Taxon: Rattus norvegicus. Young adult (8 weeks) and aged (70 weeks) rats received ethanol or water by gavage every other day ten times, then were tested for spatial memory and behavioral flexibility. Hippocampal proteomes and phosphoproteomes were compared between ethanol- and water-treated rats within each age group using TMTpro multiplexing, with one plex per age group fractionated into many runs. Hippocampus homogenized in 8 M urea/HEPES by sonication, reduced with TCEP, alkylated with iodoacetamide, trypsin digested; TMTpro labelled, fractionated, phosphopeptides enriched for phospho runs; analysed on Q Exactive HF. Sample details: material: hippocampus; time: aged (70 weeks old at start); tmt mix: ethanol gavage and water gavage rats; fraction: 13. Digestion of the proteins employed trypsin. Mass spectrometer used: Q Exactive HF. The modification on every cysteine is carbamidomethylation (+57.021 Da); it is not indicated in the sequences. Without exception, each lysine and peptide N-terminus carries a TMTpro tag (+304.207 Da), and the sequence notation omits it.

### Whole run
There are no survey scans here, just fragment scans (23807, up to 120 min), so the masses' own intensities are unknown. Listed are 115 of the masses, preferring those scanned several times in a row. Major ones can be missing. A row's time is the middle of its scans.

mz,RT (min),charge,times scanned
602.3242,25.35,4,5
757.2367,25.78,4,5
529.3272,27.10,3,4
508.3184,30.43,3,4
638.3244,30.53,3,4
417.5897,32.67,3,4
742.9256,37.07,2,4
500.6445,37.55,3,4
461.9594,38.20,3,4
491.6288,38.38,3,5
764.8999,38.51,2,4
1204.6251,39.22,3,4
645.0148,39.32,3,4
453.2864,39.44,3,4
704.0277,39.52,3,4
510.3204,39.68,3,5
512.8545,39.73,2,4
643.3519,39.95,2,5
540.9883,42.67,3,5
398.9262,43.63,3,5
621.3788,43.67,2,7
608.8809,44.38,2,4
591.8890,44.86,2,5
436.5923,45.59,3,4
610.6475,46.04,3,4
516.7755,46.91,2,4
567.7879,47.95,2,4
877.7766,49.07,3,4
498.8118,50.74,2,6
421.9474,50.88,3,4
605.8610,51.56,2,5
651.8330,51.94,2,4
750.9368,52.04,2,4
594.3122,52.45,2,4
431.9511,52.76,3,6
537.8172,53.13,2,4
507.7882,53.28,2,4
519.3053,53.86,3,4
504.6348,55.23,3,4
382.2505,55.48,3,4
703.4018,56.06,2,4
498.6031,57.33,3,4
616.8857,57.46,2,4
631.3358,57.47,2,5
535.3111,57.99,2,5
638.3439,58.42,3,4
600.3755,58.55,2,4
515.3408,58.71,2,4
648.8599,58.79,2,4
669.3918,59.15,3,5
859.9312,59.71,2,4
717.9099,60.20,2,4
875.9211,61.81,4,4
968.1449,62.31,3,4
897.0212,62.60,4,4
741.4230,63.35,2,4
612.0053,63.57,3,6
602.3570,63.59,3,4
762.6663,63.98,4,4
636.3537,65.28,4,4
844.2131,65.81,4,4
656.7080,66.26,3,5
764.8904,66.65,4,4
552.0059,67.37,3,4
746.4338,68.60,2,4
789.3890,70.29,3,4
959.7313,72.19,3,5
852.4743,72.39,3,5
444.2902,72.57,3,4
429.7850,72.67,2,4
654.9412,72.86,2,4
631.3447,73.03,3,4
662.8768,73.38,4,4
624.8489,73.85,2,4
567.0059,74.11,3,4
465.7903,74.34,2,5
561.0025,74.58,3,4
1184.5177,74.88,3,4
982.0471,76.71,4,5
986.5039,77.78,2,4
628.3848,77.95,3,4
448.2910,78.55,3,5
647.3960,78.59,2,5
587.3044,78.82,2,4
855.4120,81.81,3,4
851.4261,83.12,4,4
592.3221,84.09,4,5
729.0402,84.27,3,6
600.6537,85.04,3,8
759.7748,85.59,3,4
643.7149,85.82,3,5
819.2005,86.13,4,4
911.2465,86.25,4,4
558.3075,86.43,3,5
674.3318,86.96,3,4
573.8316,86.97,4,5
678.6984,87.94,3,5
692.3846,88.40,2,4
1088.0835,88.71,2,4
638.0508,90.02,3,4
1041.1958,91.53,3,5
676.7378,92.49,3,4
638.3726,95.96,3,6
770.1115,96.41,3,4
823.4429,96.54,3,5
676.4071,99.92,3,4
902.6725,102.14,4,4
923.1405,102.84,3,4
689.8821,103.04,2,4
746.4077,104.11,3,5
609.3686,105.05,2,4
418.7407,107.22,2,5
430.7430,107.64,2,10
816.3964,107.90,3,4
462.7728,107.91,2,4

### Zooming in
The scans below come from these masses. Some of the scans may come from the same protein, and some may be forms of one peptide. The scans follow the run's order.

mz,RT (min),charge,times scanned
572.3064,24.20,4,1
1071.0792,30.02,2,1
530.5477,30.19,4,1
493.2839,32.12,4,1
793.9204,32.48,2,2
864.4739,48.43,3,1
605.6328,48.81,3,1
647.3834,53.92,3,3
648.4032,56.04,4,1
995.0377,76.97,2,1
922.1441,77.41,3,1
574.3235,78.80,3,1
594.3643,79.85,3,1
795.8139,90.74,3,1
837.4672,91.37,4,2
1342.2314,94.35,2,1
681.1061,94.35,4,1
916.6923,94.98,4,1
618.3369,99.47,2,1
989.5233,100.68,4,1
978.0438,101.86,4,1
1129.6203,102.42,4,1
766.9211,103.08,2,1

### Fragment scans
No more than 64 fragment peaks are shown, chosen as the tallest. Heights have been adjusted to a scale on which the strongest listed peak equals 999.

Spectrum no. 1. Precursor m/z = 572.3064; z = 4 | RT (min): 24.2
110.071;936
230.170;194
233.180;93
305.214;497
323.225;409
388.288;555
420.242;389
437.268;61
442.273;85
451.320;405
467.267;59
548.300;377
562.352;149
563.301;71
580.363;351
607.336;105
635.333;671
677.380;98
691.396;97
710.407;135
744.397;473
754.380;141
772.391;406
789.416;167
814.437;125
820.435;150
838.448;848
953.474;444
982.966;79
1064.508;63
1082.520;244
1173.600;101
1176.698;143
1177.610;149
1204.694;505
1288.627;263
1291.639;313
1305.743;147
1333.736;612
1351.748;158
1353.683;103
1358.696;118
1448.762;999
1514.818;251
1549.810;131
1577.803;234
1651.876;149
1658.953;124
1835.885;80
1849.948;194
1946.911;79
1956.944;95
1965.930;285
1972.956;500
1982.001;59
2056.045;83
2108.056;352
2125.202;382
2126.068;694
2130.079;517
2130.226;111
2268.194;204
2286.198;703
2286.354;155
ID: DQSHKEN[Deamidated]EEEK - confident
From: Bifunctional coenzyme A synthase (Coasy, Q5XIA5)
Explained peaks: 110.071 immonium H; 305.214 intact tag; 420.242 b1; 451.320 y1; 548.300 b2; 562.352 y2-H2O; 580.363 y2; 607.336 a3; 635.333 b3; 677.380 KEN[Deamidated] internal; 691.396 y3-H2O; 744.397 a4; 754.380 b4-H2O; 772.391 b4; 814.437 HKEN[Deamidated] internal; 820.435 y4-H2O; 838.448 y4; 953.474 y5; 1064.508 y6-H2O; 1082.520 y6; 1176.698 a5; 1204.694 b5; 1305.743 a6; 1333.736 b6; 1448.762 b7; 1514.818 y7; 1549.810 a8; 1577.803 b8; 1651.876 y8; 1835.885 b10; 1849.948 y10-NH3; 2286.198 precursor

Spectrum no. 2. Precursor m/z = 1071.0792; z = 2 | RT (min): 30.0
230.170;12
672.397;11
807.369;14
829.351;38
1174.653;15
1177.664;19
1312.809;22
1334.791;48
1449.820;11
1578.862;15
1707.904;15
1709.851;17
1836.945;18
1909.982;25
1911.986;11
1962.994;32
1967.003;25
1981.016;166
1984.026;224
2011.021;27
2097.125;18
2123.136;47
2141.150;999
ID: EEEDKTEQAK with a sodium ion in place of a proton (+21.982 Da); the site is not settled - possible
From: Microtubule-associated protein 2 (Map2, P15146), if the peptide is right
Explained peaks: 829.351 b4; 1312.809 y6; 1449.820 y7; 1578.862 y8; 1707.904 y9; 2141.150 precursor

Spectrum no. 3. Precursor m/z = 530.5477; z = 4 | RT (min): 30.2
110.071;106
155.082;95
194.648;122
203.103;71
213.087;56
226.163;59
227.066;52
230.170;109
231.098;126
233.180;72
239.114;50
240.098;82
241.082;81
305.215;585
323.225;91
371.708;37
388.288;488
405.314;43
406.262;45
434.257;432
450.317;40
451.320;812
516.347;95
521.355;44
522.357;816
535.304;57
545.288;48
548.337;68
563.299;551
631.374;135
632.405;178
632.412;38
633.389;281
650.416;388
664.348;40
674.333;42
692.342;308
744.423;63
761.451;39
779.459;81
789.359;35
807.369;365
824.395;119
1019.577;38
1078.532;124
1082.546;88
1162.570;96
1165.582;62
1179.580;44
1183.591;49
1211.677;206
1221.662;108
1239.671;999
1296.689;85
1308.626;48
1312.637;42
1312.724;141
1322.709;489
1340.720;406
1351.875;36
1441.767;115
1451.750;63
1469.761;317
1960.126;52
ID: EEEDKTEQAK - confident
From: Microtubule-associated protein 2 (Map2, P15146)
Explained peaks: 203.103 TE-CO internal; 213.087 TE-H2O internal; 226.163 y1++; 231.098 TE internal; 305.215 intact tag; 406.262 a1; 434.257 b1; 451.320 y1; 522.357 y2; 535.304 a2; 545.288 b2-H2O; 548.337 DK internal; 563.299 b2; 632.405 y3-H2O; 633.389 y3-NH3; 650.416 y3; 664.348 a3; 674.333 b3-H2O; 692.342 b3; 761.451 y4-H2O; 779.459 y4; 789.359 b4-H2O; 807.369 b4; 1211.677 a5; 1221.662 b5-H2O; 1239.671 b5; 1312.724 a6; 1322.709 b6-H2O; 1340.720 b6; 1441.767 a7; 1451.750 b7-H2O; 1469.761 b7

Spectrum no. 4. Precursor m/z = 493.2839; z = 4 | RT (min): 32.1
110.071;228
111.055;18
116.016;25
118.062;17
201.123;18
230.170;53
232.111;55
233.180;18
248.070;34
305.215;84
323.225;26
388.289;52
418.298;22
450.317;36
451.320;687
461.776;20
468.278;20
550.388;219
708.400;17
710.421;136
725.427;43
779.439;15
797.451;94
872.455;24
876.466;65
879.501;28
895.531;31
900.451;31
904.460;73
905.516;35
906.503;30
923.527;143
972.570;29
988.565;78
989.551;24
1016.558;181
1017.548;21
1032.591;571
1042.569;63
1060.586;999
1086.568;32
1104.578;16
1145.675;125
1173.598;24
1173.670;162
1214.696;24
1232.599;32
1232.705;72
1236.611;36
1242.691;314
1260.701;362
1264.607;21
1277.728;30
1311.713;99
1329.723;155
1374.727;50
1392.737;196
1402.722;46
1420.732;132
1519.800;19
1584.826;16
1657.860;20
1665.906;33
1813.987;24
ID: YTRPTHLSCVK - confident
From: Microtubule-associated protein 2 (Map2, P15146)
Explained peaks: 110.071 immonium H; 201.123 LS internal; 248.070 SC internal; 305.215 intact tag; 451.320 y1; 468.278 b1; 550.388 y2; 708.400 b3-NH3; 710.421 y3; 725.427 b3; 779.439 y4-H2O; 797.451 y4; 895.531 a5; 905.516 b5-H2O; 906.503 b5-NH3; 923.527 b5; 1032.591 a6; 1042.569 b6-H2O; 1060.586 b6; 1145.675 a7; 1173.670 b7; 1232.705 a8; 1242.691 b8-H2O; 1260.701 b8; 1392.737 a9; 1402.722 b9-H2O; 1420.732 b9; 1519.800 b10

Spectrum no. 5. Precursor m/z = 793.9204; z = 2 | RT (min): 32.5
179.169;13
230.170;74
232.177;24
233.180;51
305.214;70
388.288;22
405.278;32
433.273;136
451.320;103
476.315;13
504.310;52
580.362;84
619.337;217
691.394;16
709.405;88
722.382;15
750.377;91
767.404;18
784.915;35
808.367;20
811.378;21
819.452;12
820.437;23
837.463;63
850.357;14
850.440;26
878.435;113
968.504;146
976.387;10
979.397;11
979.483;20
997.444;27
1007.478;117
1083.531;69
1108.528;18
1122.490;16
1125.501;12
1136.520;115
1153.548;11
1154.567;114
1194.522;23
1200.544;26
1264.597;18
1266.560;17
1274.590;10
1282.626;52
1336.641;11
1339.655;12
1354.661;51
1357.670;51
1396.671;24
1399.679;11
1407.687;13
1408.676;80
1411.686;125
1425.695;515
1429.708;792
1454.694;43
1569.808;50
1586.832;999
ID: QADMQEEK - confident
From: Aminopeptidase (Npepps, F1M9V7)
Explained peaks: 305.214 intact tag; 405.278 a1; 433.273 b1; 451.320 y1; 476.315 a2; 504.310 b2; 580.362 y2; 619.337 b3; 691.394 y3-H2O; 709.405 y3; 722.382 a4; 750.377 b4; 784.915 precursor-H2O++; 819.452 y4-H2O; 820.437 y4-NH3; 837.463 y4; 850.440 a5; 878.435 b5; 968.504 y5; 979.483 a6; 1007.478 b6; 1083.531 y6; 1108.528 a7; 1136.520 b7; 1154.567 y7; 1586.832 precursor

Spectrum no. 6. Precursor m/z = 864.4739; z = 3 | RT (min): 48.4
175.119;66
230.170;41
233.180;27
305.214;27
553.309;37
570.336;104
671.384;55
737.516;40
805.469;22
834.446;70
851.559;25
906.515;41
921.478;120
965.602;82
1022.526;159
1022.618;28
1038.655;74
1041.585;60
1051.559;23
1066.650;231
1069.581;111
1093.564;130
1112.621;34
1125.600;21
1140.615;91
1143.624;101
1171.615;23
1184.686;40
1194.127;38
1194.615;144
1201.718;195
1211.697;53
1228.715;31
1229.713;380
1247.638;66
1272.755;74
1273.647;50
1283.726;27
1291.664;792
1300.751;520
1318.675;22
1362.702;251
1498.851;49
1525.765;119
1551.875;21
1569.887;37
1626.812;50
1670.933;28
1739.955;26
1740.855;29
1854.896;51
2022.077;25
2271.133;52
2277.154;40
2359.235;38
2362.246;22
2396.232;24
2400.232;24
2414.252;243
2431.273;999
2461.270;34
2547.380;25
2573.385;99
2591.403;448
ID: KNNTYAPTATSYTPNLAR - confident
From: Gamma-aminobutyric acid receptor subunit alpha-1 (Gabra1, P62813)
Explained peaks: 175.119 y1; 305.214 intact tag; 553.309 y5-NH3; 570.336 y5; 671.384 y6; 737.516 b1; 834.446 y7; 851.559 b2; 921.478 y8; 965.602 b3; 1022.526 y9; 1038.655 a4; 1051.559 b14-NH3++; 1066.650 b4; 1093.564 y10; 1194.615 y11; 1201.718 a5; 1211.697 b5-H2O; 1229.713 b5; 1272.755 a6; 1273.647 y12-H2O; 1283.726 b6-NH3; 1291.664 y12; 1300.751 b6; 1362.702 y13; 1498.851 b8; 1525.765 y14; 1551.875 b9-H2O; 1569.887 b9; 1626.812 y15; 1670.933 b10; 1739.955 b11-H2O; 1740.855 y16; 1854.896 y17; 2022.077 b13; 2591.403 precursor

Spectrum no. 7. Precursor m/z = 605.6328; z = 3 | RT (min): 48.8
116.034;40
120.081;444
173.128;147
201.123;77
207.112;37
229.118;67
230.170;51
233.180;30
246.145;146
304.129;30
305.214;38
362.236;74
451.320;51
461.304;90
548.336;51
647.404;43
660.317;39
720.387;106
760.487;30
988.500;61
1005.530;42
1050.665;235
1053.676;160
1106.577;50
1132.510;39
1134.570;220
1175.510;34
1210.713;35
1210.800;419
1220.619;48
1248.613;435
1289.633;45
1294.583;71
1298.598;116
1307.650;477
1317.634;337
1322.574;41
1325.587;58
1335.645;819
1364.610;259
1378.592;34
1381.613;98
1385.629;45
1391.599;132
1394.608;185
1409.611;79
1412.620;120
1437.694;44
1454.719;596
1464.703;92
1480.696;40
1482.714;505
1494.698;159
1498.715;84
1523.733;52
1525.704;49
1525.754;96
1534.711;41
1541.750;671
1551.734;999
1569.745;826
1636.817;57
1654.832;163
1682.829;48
ID: GVSGDREENSFSLN - confident
From: Microtubule-associated protein 2 (Map2, P15146)
Explained peaks: 116.034 y1-NH3; 120.081 immonium F; 173.128 SL-CO internal; 201.123 SL internal; 229.118 y2-NH3; 246.145 y2; 305.214 intact tag; 362.236 b1; 461.304 b2; 548.336 b3; 720.387 b5; 988.500 b7-NH3; 1005.530 b7; 1106.577 a8; 1134.570 b8; 1220.619 a9; 1248.613 b9; 1307.650 a10; 1317.634 b10-H2O; 1335.645 b10; 1454.719 a11; 1464.703 b11-H2O; 1482.714 b11; 1541.750 a12; 1551.734 b12-H2O; 1569.745 b12; 1654.832 a13; 1682.829 b13

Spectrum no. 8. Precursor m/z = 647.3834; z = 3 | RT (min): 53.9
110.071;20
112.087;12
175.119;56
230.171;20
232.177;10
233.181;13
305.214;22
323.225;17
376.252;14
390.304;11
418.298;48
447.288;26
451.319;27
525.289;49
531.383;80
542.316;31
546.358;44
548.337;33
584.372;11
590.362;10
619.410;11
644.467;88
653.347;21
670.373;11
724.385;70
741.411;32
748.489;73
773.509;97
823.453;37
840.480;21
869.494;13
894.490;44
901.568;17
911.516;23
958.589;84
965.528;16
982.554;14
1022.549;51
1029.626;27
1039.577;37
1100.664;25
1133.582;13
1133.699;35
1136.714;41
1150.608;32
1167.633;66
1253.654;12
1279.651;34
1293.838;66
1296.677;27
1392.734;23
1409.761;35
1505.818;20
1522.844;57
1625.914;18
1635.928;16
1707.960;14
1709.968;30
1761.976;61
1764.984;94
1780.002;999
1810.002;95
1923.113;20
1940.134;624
ID: LLLEQGAAVAQPNRR - confident
From: Protein TANC2 (Tanc2, F1LTE0)
Explained peaks: 112.087 immonium R-NH3; 175.119 y1; 305.214 intact tag; 390.304 a1; 418.298 b1; 525.289 y4-NH3; 531.383 b2; 542.316 y4; 644.467 b3; 653.347 y5-NH3; 670.373 y5; 724.385 y6-NH3; 741.411 y6; 773.509 b4; 823.453 y7-NH3; 840.480 y7; 894.490 y8-NH3; 901.568 b5; 911.516 y8; 958.589 b6; 965.528 y9-NH3; 982.554 y9; 1022.549 y10-NH3; 1029.626 b7; 1039.577 y10; 1100.664 b8; 1150.608 y11-NH3; 1167.633 y11; 1279.651 y12-NH3; 1296.677 y12; 1392.734 y13-NH3; 1409.761 y13; 1505.818 y14-NH3; 1522.844 y14; 1940.134 precursor

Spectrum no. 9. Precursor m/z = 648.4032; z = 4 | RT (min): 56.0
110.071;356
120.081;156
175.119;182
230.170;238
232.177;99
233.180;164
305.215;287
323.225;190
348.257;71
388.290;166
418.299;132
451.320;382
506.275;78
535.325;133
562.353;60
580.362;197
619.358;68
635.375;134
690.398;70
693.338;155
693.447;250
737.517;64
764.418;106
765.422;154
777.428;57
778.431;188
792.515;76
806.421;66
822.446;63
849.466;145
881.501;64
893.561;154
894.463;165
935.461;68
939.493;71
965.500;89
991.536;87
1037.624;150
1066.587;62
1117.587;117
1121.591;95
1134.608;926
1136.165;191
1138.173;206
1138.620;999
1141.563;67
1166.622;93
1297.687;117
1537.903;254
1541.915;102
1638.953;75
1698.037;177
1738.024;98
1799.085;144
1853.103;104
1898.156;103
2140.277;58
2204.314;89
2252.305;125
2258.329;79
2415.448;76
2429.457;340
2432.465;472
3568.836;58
ID: KANDKLDTVLEK - confident
From: Microtubule-associated protein 2 (Map2, P15146)
Explained peaks: 305.215 intact tag; 451.320 y1; 562.353 y2-H2O; 580.362 y2; 693.447 y3; 737.517 b1; 792.515 y4; 893.561 y5; 1037.624 b4; 1698.037 b7; 1799.085 b8; 1898.156 b9; 2140.277 b11

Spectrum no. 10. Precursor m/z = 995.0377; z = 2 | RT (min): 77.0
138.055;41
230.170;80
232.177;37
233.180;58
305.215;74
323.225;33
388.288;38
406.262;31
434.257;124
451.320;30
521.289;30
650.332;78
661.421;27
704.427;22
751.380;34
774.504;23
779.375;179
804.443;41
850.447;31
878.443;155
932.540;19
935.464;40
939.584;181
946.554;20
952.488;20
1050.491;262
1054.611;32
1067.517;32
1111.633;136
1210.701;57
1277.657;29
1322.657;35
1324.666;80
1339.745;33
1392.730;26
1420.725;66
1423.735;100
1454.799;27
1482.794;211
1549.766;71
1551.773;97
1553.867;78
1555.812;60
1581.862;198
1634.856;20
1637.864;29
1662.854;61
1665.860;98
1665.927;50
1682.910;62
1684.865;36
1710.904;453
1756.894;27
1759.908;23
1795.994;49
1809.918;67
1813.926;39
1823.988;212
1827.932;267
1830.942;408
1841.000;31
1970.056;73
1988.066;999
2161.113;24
ID: ESEEVGDKVELF - confident
From: Microtubule-associated protein 2 (Map2, P15146)
Explained peaks: 305.215 intact tag; 406.262 a1; 434.257 b1; 521.289 b2; 650.332 b3; 661.421 KVE internal; 704.427 VGDK internal; 751.380 a4; 774.504 KVEL internal; 779.375 b4; 850.447 a5; 878.443 b5; 935.464 b6; 939.584 y5; 1050.491 b7; 1054.611 y6; 1111.633 y7; 1210.701 y8; 1339.745 y9; 1454.799 a8; 1482.794 b8; 1553.867 a9; 1555.812 y11; 1581.862 b9; 1682.910 a10; 1710.904 b10; 1795.994 a11; 1823.988 b11

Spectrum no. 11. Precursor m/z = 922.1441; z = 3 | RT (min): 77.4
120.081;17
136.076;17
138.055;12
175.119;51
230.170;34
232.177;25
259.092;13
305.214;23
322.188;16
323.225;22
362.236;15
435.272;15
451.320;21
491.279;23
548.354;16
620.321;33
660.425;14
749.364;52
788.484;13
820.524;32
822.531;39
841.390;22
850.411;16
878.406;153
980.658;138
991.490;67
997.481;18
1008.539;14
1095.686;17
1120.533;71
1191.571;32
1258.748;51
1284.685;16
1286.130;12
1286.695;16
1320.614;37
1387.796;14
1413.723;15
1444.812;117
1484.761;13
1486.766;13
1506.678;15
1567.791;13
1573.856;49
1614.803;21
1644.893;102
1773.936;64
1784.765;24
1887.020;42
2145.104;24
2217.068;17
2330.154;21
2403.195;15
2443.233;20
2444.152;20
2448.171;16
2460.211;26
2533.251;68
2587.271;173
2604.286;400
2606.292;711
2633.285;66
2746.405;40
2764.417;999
ID: GEEEEIEAEGEYDKLLFR - confident
From: Microtubule-associated protein 2 (Map2, P15146)
Explained peaks: 120.081 immonium F; 136.076 immonium Y; 175.119 y1; 305.214 intact tag; 322.188 y2; 362.236 b1; 435.272 y3; 491.279 b2; 548.354 y4; 620.321 b3; 749.364 b4; 850.411 a5; 878.406 b5; 980.658 y5; 991.490 b6; 1008.539 y14++; 1095.686 y6; 1120.533 b7; 1191.571 b8; 1258.748 y7; 1320.614 b9; 1387.796 y8; 1444.812 y9; 1506.678 b11; 1573.856 y10; 1644.893 y11; 1773.936 y12; 1784.765 b13; 1887.020 y13; 2145.104 y15; 2217.068 b14; 2330.154 b15; 2403.195 y17; 2443.233 b16; 2764.417 precursor

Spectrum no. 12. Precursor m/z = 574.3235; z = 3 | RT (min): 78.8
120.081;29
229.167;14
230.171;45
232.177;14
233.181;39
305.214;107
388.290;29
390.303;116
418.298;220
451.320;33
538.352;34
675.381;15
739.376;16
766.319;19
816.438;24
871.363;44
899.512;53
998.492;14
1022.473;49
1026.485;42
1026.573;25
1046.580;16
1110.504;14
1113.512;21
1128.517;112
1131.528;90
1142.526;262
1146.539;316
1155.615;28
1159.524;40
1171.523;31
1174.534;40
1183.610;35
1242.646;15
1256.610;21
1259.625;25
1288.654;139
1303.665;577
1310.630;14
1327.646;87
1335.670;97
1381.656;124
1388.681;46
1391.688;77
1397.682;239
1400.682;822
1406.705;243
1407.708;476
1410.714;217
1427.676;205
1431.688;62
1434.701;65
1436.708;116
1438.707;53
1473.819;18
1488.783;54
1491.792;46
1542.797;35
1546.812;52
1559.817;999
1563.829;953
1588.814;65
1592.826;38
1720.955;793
ID: IPCFPIESK plus a sodium ion in place of a proton (+21.982 Da), site not determined - unlikely
From: Microtubule-associated protein 2 (Map2, P15146), if the peptide is right
Explained peaks: 120.081 immonium F; 305.214 intact tag; 390.303 a1; 418.298 b1; 451.320 y1; 538.352 y2; 675.381 b3; 899.512 y5; 1046.580 y6; 1155.615 a7; 1183.610 b7; 1303.665 y8; 1720.955 precursor

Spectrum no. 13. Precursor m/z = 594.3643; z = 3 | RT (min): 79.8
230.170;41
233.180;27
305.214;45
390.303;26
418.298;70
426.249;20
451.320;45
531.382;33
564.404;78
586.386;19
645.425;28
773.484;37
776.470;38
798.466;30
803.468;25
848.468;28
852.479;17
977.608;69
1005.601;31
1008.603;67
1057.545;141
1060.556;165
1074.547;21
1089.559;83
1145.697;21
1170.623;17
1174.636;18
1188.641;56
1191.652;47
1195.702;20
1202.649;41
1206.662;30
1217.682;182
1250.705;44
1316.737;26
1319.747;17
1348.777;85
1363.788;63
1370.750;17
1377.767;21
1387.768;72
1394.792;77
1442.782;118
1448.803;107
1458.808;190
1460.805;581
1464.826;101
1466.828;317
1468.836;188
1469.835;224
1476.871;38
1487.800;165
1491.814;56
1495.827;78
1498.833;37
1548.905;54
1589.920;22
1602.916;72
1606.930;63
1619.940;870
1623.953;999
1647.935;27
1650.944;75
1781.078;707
ID: LINQPLPDLK and a sodium ion in place of a proton (+21.982 Da), position not fixed by the fragments - possible
From: Microtubule-associated protein 2 (Map2, P15146), if the peptide is right
Explained peaks: 305.214 intact tag; 390.303 a1; 418.298 b1; 451.320 y1; 531.382 b2; 564.404 y2; 645.425 b3; 773.484 b4; 798.466 y4; 1008.603 y6; 1217.682 b8; 1250.705 y8; 1363.788 y9; 1781.078 precursor

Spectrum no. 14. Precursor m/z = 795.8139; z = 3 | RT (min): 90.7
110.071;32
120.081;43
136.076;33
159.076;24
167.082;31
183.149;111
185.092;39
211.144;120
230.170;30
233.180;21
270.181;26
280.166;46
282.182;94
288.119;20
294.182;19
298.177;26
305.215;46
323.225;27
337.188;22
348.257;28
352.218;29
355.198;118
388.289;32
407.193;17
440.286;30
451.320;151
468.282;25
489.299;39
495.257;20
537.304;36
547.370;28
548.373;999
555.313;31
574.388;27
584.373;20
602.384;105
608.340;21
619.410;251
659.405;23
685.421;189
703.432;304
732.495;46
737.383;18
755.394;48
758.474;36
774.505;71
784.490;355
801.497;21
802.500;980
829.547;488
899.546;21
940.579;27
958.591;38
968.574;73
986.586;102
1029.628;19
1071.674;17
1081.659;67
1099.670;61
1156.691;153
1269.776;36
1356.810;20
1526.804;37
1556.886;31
ID: PSITVPSIGLSAEPLAPK - confident
From: Microtubule-associated protein 2 (Map2, P15146)
Explained peaks: 159.076 SA internal; 167.082 PS-H2O internal; 183.149 PL-CO internal; 185.092 PS internal; 211.144 PL internal; 280.166 TVP-H2O internal; 282.182 PLA internal; 288.119 SAE internal; 298.177 TVP internal; 305.215 intact tag; 355.198 PSIG internal; 451.320 y1; 468.282 PSIGL internal; 489.299 b2; 548.373 y2; 555.313 PSIGLS internal; 574.388 a3; 584.373 b3-H2O; 602.384 b3; 619.410 y3; 685.421 b4-H2O; 703.432 b4; 732.495 y4; 774.505 a5; 784.490 b5-H2O; 802.500 b5; 829.547 y5; 899.546 b6; 940.579 y6-H2O; 958.591 y6; 968.574 b7-H2O; 986.586 b7; 1029.628 y7; 1071.674 a8; 1081.659 b8-H2O; 1099.670 b8; 1156.691 b9; 1269.776 b10; 1356.810 b11; 1556.886 b13

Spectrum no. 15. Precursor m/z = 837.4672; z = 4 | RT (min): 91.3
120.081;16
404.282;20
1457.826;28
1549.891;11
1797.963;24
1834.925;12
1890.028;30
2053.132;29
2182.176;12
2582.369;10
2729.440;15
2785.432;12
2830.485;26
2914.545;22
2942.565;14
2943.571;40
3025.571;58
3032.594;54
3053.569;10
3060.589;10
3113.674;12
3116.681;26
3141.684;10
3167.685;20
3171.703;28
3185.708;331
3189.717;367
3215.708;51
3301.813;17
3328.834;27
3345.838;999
ID: none found

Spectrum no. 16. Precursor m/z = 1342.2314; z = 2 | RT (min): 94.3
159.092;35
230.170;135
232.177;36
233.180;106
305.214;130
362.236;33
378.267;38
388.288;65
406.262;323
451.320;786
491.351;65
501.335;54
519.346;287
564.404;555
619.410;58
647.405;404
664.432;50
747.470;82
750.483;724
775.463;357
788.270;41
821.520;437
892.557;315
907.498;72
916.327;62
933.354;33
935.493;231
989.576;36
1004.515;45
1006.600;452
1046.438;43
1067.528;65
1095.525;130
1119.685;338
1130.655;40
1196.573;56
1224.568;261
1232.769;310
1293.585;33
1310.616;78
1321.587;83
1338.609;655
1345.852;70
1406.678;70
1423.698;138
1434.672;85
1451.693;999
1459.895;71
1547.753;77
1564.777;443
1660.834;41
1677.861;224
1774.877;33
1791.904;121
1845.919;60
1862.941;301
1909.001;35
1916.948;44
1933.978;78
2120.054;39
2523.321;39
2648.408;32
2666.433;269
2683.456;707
ID: TIQQCCENILLNAAWLK - confident
From: Aminopeptidase (Npepps, F1M9V7)
Explained peaks: 159.092 immonium W; 305.214 intact tag; 378.267 a1; 406.262 b1; 451.320 y1; 491.351 a2; 501.335 b2-H2O; 519.346 b2; 564.404 y2; 619.410 a3; 647.405 b3; 747.470 a4; 750.483 y3; 775.463 b4; 821.520 y4; 892.557 y5; 907.498 a5; 935.493 b5; 989.576 y6-NH3; 1006.600 y6; 1067.528 a6; 1095.525 b6; 1119.685 y7; 1196.573 a7; 1224.568 b7; 1232.769 y8; 1310.616 a8; 1321.587 b8-NH3; 1338.609 b8; 1345.852 y9; 1423.698 a9; 1434.672 b9-NH3; 1451.693 b9; 1459.895 y10; 1547.753 b10-NH3; 1564.777 b10; 1660.834 b11-NH3; 1677.861 b11; 1774.877 b12-NH3; 1791.904 b12; 1845.919 b13-NH3; 1862.941 b13; 1909.001 y13; 1916.948 b14-NH3; 1933.978 b14; 2120.054 b15; 2683.456 precursor

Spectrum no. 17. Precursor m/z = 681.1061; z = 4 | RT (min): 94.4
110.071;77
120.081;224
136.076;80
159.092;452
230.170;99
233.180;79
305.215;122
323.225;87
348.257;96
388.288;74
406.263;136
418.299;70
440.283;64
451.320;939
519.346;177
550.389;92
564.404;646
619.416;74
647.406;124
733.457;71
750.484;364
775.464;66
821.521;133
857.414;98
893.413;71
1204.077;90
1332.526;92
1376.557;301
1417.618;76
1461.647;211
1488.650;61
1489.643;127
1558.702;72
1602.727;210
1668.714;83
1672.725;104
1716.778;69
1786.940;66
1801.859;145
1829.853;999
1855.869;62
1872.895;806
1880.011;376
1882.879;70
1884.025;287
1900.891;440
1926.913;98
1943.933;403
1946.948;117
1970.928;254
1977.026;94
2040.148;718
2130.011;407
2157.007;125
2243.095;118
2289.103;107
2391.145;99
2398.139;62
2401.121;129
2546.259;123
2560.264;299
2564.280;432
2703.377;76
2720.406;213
Compared with scan 16, the neutral mass is about 37.95 Da heavier. Shared peaks include that scan's b1, b2, b3, b4, y1, y2, y3 and y4. Moved by the same mass: that scan's b8 to 1376.557, b9 to 1489.643, b10 to 1602.727, b12 to 1829.853, b13 to 1900.891.
ID: TIQQCCENILLNAAWLK with a calcium ion in place of two protons (+37.947 Da); the site is not settled - probable
From: Aminopeptidase (Npepps, F1M9V7)
Explained peaks: 159.092 immonium W; 305.215 intact tag; 406.263 b1; 451.320 y1; 519.346 b2; 564.404 y2; 619.416 a3; 647.406 b3; 733.457 y3-NH3; 750.484 y3; 775.464 b4; 821.521 y4; 1376.557 b8; 1461.647 a9; 1489.643 b9; 1602.727 b10; 1801.859 a12; 1829.853 b12; 1872.895 a13; 1882.879 b13-H2O; 1900.891 b13; 1946.948 y13

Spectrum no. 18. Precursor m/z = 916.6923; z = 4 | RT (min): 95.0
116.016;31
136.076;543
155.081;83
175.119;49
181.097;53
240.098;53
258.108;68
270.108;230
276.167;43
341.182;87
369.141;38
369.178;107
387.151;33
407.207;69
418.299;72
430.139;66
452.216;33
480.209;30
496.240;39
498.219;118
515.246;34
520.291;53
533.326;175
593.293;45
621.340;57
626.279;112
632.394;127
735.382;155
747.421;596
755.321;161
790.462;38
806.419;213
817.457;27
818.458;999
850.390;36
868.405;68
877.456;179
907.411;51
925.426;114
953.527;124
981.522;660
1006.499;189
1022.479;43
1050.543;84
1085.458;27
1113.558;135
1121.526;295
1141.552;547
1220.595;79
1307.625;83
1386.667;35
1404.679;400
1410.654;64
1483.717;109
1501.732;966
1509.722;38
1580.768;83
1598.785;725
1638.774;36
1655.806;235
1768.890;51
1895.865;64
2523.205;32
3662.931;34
ID: LDVDAYCPGDVEQELGPPPSVDEAANTLMTR - confident
From: a variant or close relative of Protein TANC2 (Tanc2, F1LTE0)
Explained peaks: 136.076 immonium Y; 155.081 PG internal; 175.119 y1; 240.098 EQ-H2O internal; 258.108 EQ internal; 270.108 PGD internal; 276.167 y2; 369.141 EQE-H2O internal; 369.178 PGDV internal; 387.151 EQE internal; 407.207 y3; 418.299 b1; 430.139 CPGD internal; 496.240 PPSVD internal; 498.219 PGDVE internal; 520.291 y4; 533.326 b2; 593.293 PPPSVD internal; 621.340 y5; 626.279 PGDVEQ internal; 632.394 b3; 735.382 y6; 747.421 b4; 790.462 a5; 806.419 y7; 818.458 b5; 877.456 y8; 953.527 a6; 981.522 b6; 1006.499 y9; 1113.558 a7; 1121.526 y10; 1141.552 b7; 1220.595 y11; 1307.625 y12; 1386.667 y13-H2O; 1404.679 y13; 1410.654 b10; 1483.717 y14-H2O; 1501.732 y14; 1509.722 b11; 1580.768 y15-H2O; 1598.785 y15; 1638.774 b12; 1655.806 y16; 1768.890 y17; 1895.865 b14; 2523.205 y24

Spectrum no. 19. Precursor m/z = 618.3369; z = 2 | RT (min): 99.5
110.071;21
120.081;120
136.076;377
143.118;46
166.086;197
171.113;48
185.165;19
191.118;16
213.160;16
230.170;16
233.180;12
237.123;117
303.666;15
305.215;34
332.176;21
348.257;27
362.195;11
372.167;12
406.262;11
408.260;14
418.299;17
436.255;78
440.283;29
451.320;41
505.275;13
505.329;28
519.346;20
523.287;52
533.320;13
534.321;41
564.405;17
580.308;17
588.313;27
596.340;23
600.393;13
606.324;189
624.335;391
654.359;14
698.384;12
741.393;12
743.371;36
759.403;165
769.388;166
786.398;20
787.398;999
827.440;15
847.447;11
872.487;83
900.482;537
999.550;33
ID: MSTYLVAF - confident
From: Aminopeptidase (Npepps, F1M9V7) (or a close relative)
Explained peaks: 120.081 immonium F; 136.076 immonium Y; 143.118 VA-CO internal; 166.086 y1; 171.113 VA internal; 185.165 LV-CO internal; 213.160 LV internal; 237.123 y2; 305.215 intact tag; 408.260 a1; 436.255 b1; 505.275 b2-H2O; 523.287 b2; 596.340 a3; 606.324 b3-H2O; 624.335 b3; 759.403 a4; 769.388 b4-H2O; 787.398 b4; 872.487 a5; 900.482 b5; 999.550 b6

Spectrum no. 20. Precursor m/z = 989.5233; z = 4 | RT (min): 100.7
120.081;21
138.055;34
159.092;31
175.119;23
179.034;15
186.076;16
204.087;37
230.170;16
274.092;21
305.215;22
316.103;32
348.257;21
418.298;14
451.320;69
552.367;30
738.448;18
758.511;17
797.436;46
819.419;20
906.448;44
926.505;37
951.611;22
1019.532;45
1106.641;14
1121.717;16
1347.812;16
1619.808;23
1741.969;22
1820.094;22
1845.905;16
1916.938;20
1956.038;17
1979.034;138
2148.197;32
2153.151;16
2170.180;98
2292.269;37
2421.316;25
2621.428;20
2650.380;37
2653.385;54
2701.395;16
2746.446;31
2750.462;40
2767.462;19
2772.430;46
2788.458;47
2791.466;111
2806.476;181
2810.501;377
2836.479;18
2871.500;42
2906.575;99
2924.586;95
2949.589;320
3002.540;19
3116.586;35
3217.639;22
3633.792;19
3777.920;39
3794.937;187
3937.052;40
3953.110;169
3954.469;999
ID: NAATEDLWESLESASGKPIAAVMNTWTK with a sodium ion in place of a proton (+21.982 Da) (unlocalised) - possible
From: Aminopeptidase (Npepps, F1M9V7), if the peptide is right
Explained peaks: 159.092 immonium W; 305.215 intact tag; 451.320 y1; 552.367 y2; 738.448 y3; 906.448 b6; 1019.532 b7; 2421.316 y17; 2621.428 y19; 2701.395 b20; 2750.462 y20; 2772.430 b21; 2871.500 b22; 3002.540 b23; 3116.586 b24; 3217.639 b25

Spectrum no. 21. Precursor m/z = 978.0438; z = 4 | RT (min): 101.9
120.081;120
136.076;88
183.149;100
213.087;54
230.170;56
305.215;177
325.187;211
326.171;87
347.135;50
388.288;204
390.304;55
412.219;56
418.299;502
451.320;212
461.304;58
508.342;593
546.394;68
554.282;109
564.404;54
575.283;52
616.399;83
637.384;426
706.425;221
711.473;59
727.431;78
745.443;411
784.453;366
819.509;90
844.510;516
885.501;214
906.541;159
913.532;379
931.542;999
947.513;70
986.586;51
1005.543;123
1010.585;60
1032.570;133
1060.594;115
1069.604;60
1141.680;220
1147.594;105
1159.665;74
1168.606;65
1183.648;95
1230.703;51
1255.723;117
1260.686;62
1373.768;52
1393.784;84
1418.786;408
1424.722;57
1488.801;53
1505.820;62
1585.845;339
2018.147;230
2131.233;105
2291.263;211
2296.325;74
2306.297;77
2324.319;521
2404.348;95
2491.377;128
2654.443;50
ID: LPTEVSPINYSLCLKPDLLDFTFEGK - confident
From: Aminopeptidase (Npepps, F1M9V7)
Explained peaks: 120.081 immonium F; 136.076 immonium Y; 213.087 PD internal; 305.215 intact tag; 325.187 PIN internal; 326.171 PDL internal; 390.304 a1; 412.219 SPIN internal; 418.299 b1; 451.320 y1; 508.342 y2; 546.394 LK internal; 554.282 PDLLD internal; 575.283 PINYS internal; 616.399 b3; 637.384 y3; 706.425 CLK internal; 727.431 b4-H2O; 745.443 b4; 784.453 y4; 819.509 LCLK internal; 844.510 b5; 885.501 y5; 913.532 b6-H2O; 931.542 b6; 1010.585 b7-H2O; 1032.570 y6; 1141.680 b8; 1147.594 y7; 1255.723 b9; 1260.686 y8; 1373.768 y9; 1418.786 b10; 1488.801 y10; 1505.820 b11; 1585.845 y11; 2018.147 y12; 2131.233 y13; 2291.263 y14; 2296.325 a15; 2306.297 b15-H2O; 2324.319 b15; 2404.348 y15; 2491.377 y16; 2654.443 y17

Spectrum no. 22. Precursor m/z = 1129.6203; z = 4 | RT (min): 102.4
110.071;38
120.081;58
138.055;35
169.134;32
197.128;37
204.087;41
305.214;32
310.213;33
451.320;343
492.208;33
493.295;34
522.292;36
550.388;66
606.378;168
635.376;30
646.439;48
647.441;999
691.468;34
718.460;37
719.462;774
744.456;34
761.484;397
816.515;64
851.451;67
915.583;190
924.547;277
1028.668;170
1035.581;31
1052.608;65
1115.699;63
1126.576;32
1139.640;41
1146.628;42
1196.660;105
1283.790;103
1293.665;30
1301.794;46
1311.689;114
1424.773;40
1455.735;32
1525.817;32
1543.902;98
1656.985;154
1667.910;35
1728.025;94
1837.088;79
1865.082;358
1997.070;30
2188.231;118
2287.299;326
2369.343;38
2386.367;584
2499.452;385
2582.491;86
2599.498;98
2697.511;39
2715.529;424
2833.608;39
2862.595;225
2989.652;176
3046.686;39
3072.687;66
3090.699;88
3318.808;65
ID: STLIPVLSSVQNLAHPPEVVLTDFQTLDGSQYNPVK - confident
From: Bifunctional coenzyme A synthase (Coasy, Q5XIA5)
Explained peaks: 110.071 immonium H; 120.081 immonium F; 169.134 PV-CO internal; 197.128 PV internal; 305.214 intact tag; 310.213 IPV internal; 451.320 y1; 492.208 TDFQ internal; 493.295 b2; 522.292 PPEVV internal; 550.388 y2; 606.378 b3; 635.376 PPEVVL internal; 647.441 y3; 691.468 a4; 719.462 b4; 744.456 y4-NH3; 761.484 y4; 816.515 b5; 915.583 b6; 924.547 y5; 1028.668 b7; 1035.581 y6-NH3; 1052.608 y6; 1115.699 b8; 1139.640 y7; 1196.660 y8; 1283.790 b10-H2O; 1293.665 y9-H2O; 1301.794 b10; 1311.689 y9; 1424.773 y10; 1525.817 y11; 1543.902 b12; 1656.985 b13; 1728.025 b14; 1837.088 a15; 1865.082 b15; 2188.231 b18; 2287.299 b19; 2369.343 b20-NH3; 2386.367 b20; 2499.452 b21; 2582.491 b22-H2O; 2697.511 b23-H2O; 2715.529 b23; 2862.595 b24

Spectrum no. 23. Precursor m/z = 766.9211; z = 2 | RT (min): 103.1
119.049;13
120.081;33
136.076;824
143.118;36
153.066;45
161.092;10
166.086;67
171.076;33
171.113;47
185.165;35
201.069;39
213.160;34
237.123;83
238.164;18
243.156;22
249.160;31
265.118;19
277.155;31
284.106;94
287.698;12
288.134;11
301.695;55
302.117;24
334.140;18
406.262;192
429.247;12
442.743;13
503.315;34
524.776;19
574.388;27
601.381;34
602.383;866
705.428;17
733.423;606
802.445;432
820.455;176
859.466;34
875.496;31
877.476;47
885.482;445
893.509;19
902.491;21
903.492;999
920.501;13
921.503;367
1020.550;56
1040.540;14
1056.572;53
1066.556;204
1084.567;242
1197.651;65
Against scan 19, the neutral mass is about 297.17 Da heavier. Shared peaks include scan 19's y1 and y2. Shifted by that mass: scan 19's b1 to 733.423 (b4 here), b2 to 820.455 (b5 here), b3 to 921.503 (b6 here), b4 to 1084.567 (b7 here), b5 to 1197.651 (b8 here).
ID: TPVMSTYLVAF - confident
From: Aminopeptidase (Npepps, F1M9V7)
Explained peaks: 120.081 immonium F; 136.076 immonium Y; 143.118 VA-CO internal; 166.086 y1; 171.113 VA internal; 185.165 LV-CO internal; 213.160 LV internal; 237.123 y2; 249.160 YL-CO internal; 265.118 TY internal; 277.155 YL internal; 406.262 b1; 503.315 b2; 574.388 a3; 602.383 b3; 705.428 a4; 733.423 b4; 802.445 b5-H2O; 820.455 b5; 893.509 a6; 903.492 b6-H2O; 921.503 b6; 1056.572 a7; 1066.556 b7-H2O; 1084.567 b7; 1197.651 b8

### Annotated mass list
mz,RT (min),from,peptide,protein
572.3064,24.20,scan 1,DQSHKEN[Deamidated]EEEK,Coasy
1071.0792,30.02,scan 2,"EEEDKTEQAK plus a sodium ion in place of a proton (+21.982 Da), site not determined (only a guess)","Map2, if the peptide is right"
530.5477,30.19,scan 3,EEEDKTEQAK,Map2
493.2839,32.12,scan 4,YTRPTHLSCVK,Map2
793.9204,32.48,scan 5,QADMQEEK,Npepps
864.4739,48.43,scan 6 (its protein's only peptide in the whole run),KNNTYAPTATSYTPNLAR,Gabra1 (rests on one peptide)
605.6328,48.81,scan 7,GVSGDREENSFSLN,Map2
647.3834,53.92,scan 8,LLLEQGAAVAQPNRR,Tanc2
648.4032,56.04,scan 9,KANDKLDTVLEK,Map2
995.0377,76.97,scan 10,ESEEVGDKVELF,Map2
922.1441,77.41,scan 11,GEEEEIEAEGEYDKLLFR,Map2
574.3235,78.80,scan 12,IPCFPIESK with a sodium ion in place of a proton (+21.982 Da); the site is not settled (only a guess),"Map2, if the peptide is right"
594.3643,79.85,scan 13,LINQPLPDLK + a sodium ion in place of a proton (+21.982 Da) (site open) (only a guess),"Map2, if the peptide is right"
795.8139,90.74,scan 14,PSITVPSIGLSAEPLAPK,Map2
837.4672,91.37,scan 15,unassigned,-
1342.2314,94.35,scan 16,TIQQCCENILLNAAWLK,Npepps
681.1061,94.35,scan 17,TIQQCCENILLNAAWLK + a calcium ion in place of two protons (+37.947 Da) (site open),Npepps
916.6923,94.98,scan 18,LDVDAYCPGDVEQELGPPPSVDEAANTLMTR,a variant or close relative of Tanc2
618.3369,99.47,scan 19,MSTYLVAF,Npepps (or a close relative)
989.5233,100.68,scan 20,NAATEDLWESLESASGKPIAAVMNTWTK with a sodium ion in place of a proton (+21.982 Da); the site is not settled (only a guess),"Npepps, if the peptide is right"
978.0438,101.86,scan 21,LPTEVSPINYSLCLKPDLLDFTFEGK,Npepps
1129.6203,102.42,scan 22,STLIPVLSSVQNLAHPPEVVLTDFQTLDGSQYNPVK,Coasy
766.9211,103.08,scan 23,TPVMSTYLVAF,Npepps

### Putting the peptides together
- Scans 1 and 22: 2 peptides of Bifunctional coenzyme A synthase (Coasy, Q5XIA5). These scans cover residues 94-129 and 319-329 of its 563 residues.
- Scans 3, 4, 7, 9, 10, 11 and 14: 7 peptides of Microtubule-associated protein 2 (Map2, P15146). These scans cover residues 243-260, 768-777, 958-969, 982-993, 1241-1258, 1500-1510 and 1560-1573 of its 1861 residues. Scans 2, 12 and 13 may belong here too.
- Scans 5, 16, 17, 19, 21 and 23: 5 peptides of Aminopeptidase (Npepps, F1M9V7). These scans cover residues 55-80, 239-249, 770-777 and 884-900 of its 920 residues. 1 of the peptides could also come from a close relative. Scan 20 may belong here too.
- Scans 8 and 18: 2 peptides of Protein TANC2 (Tanc2, F1LTE0) or of its close relatives.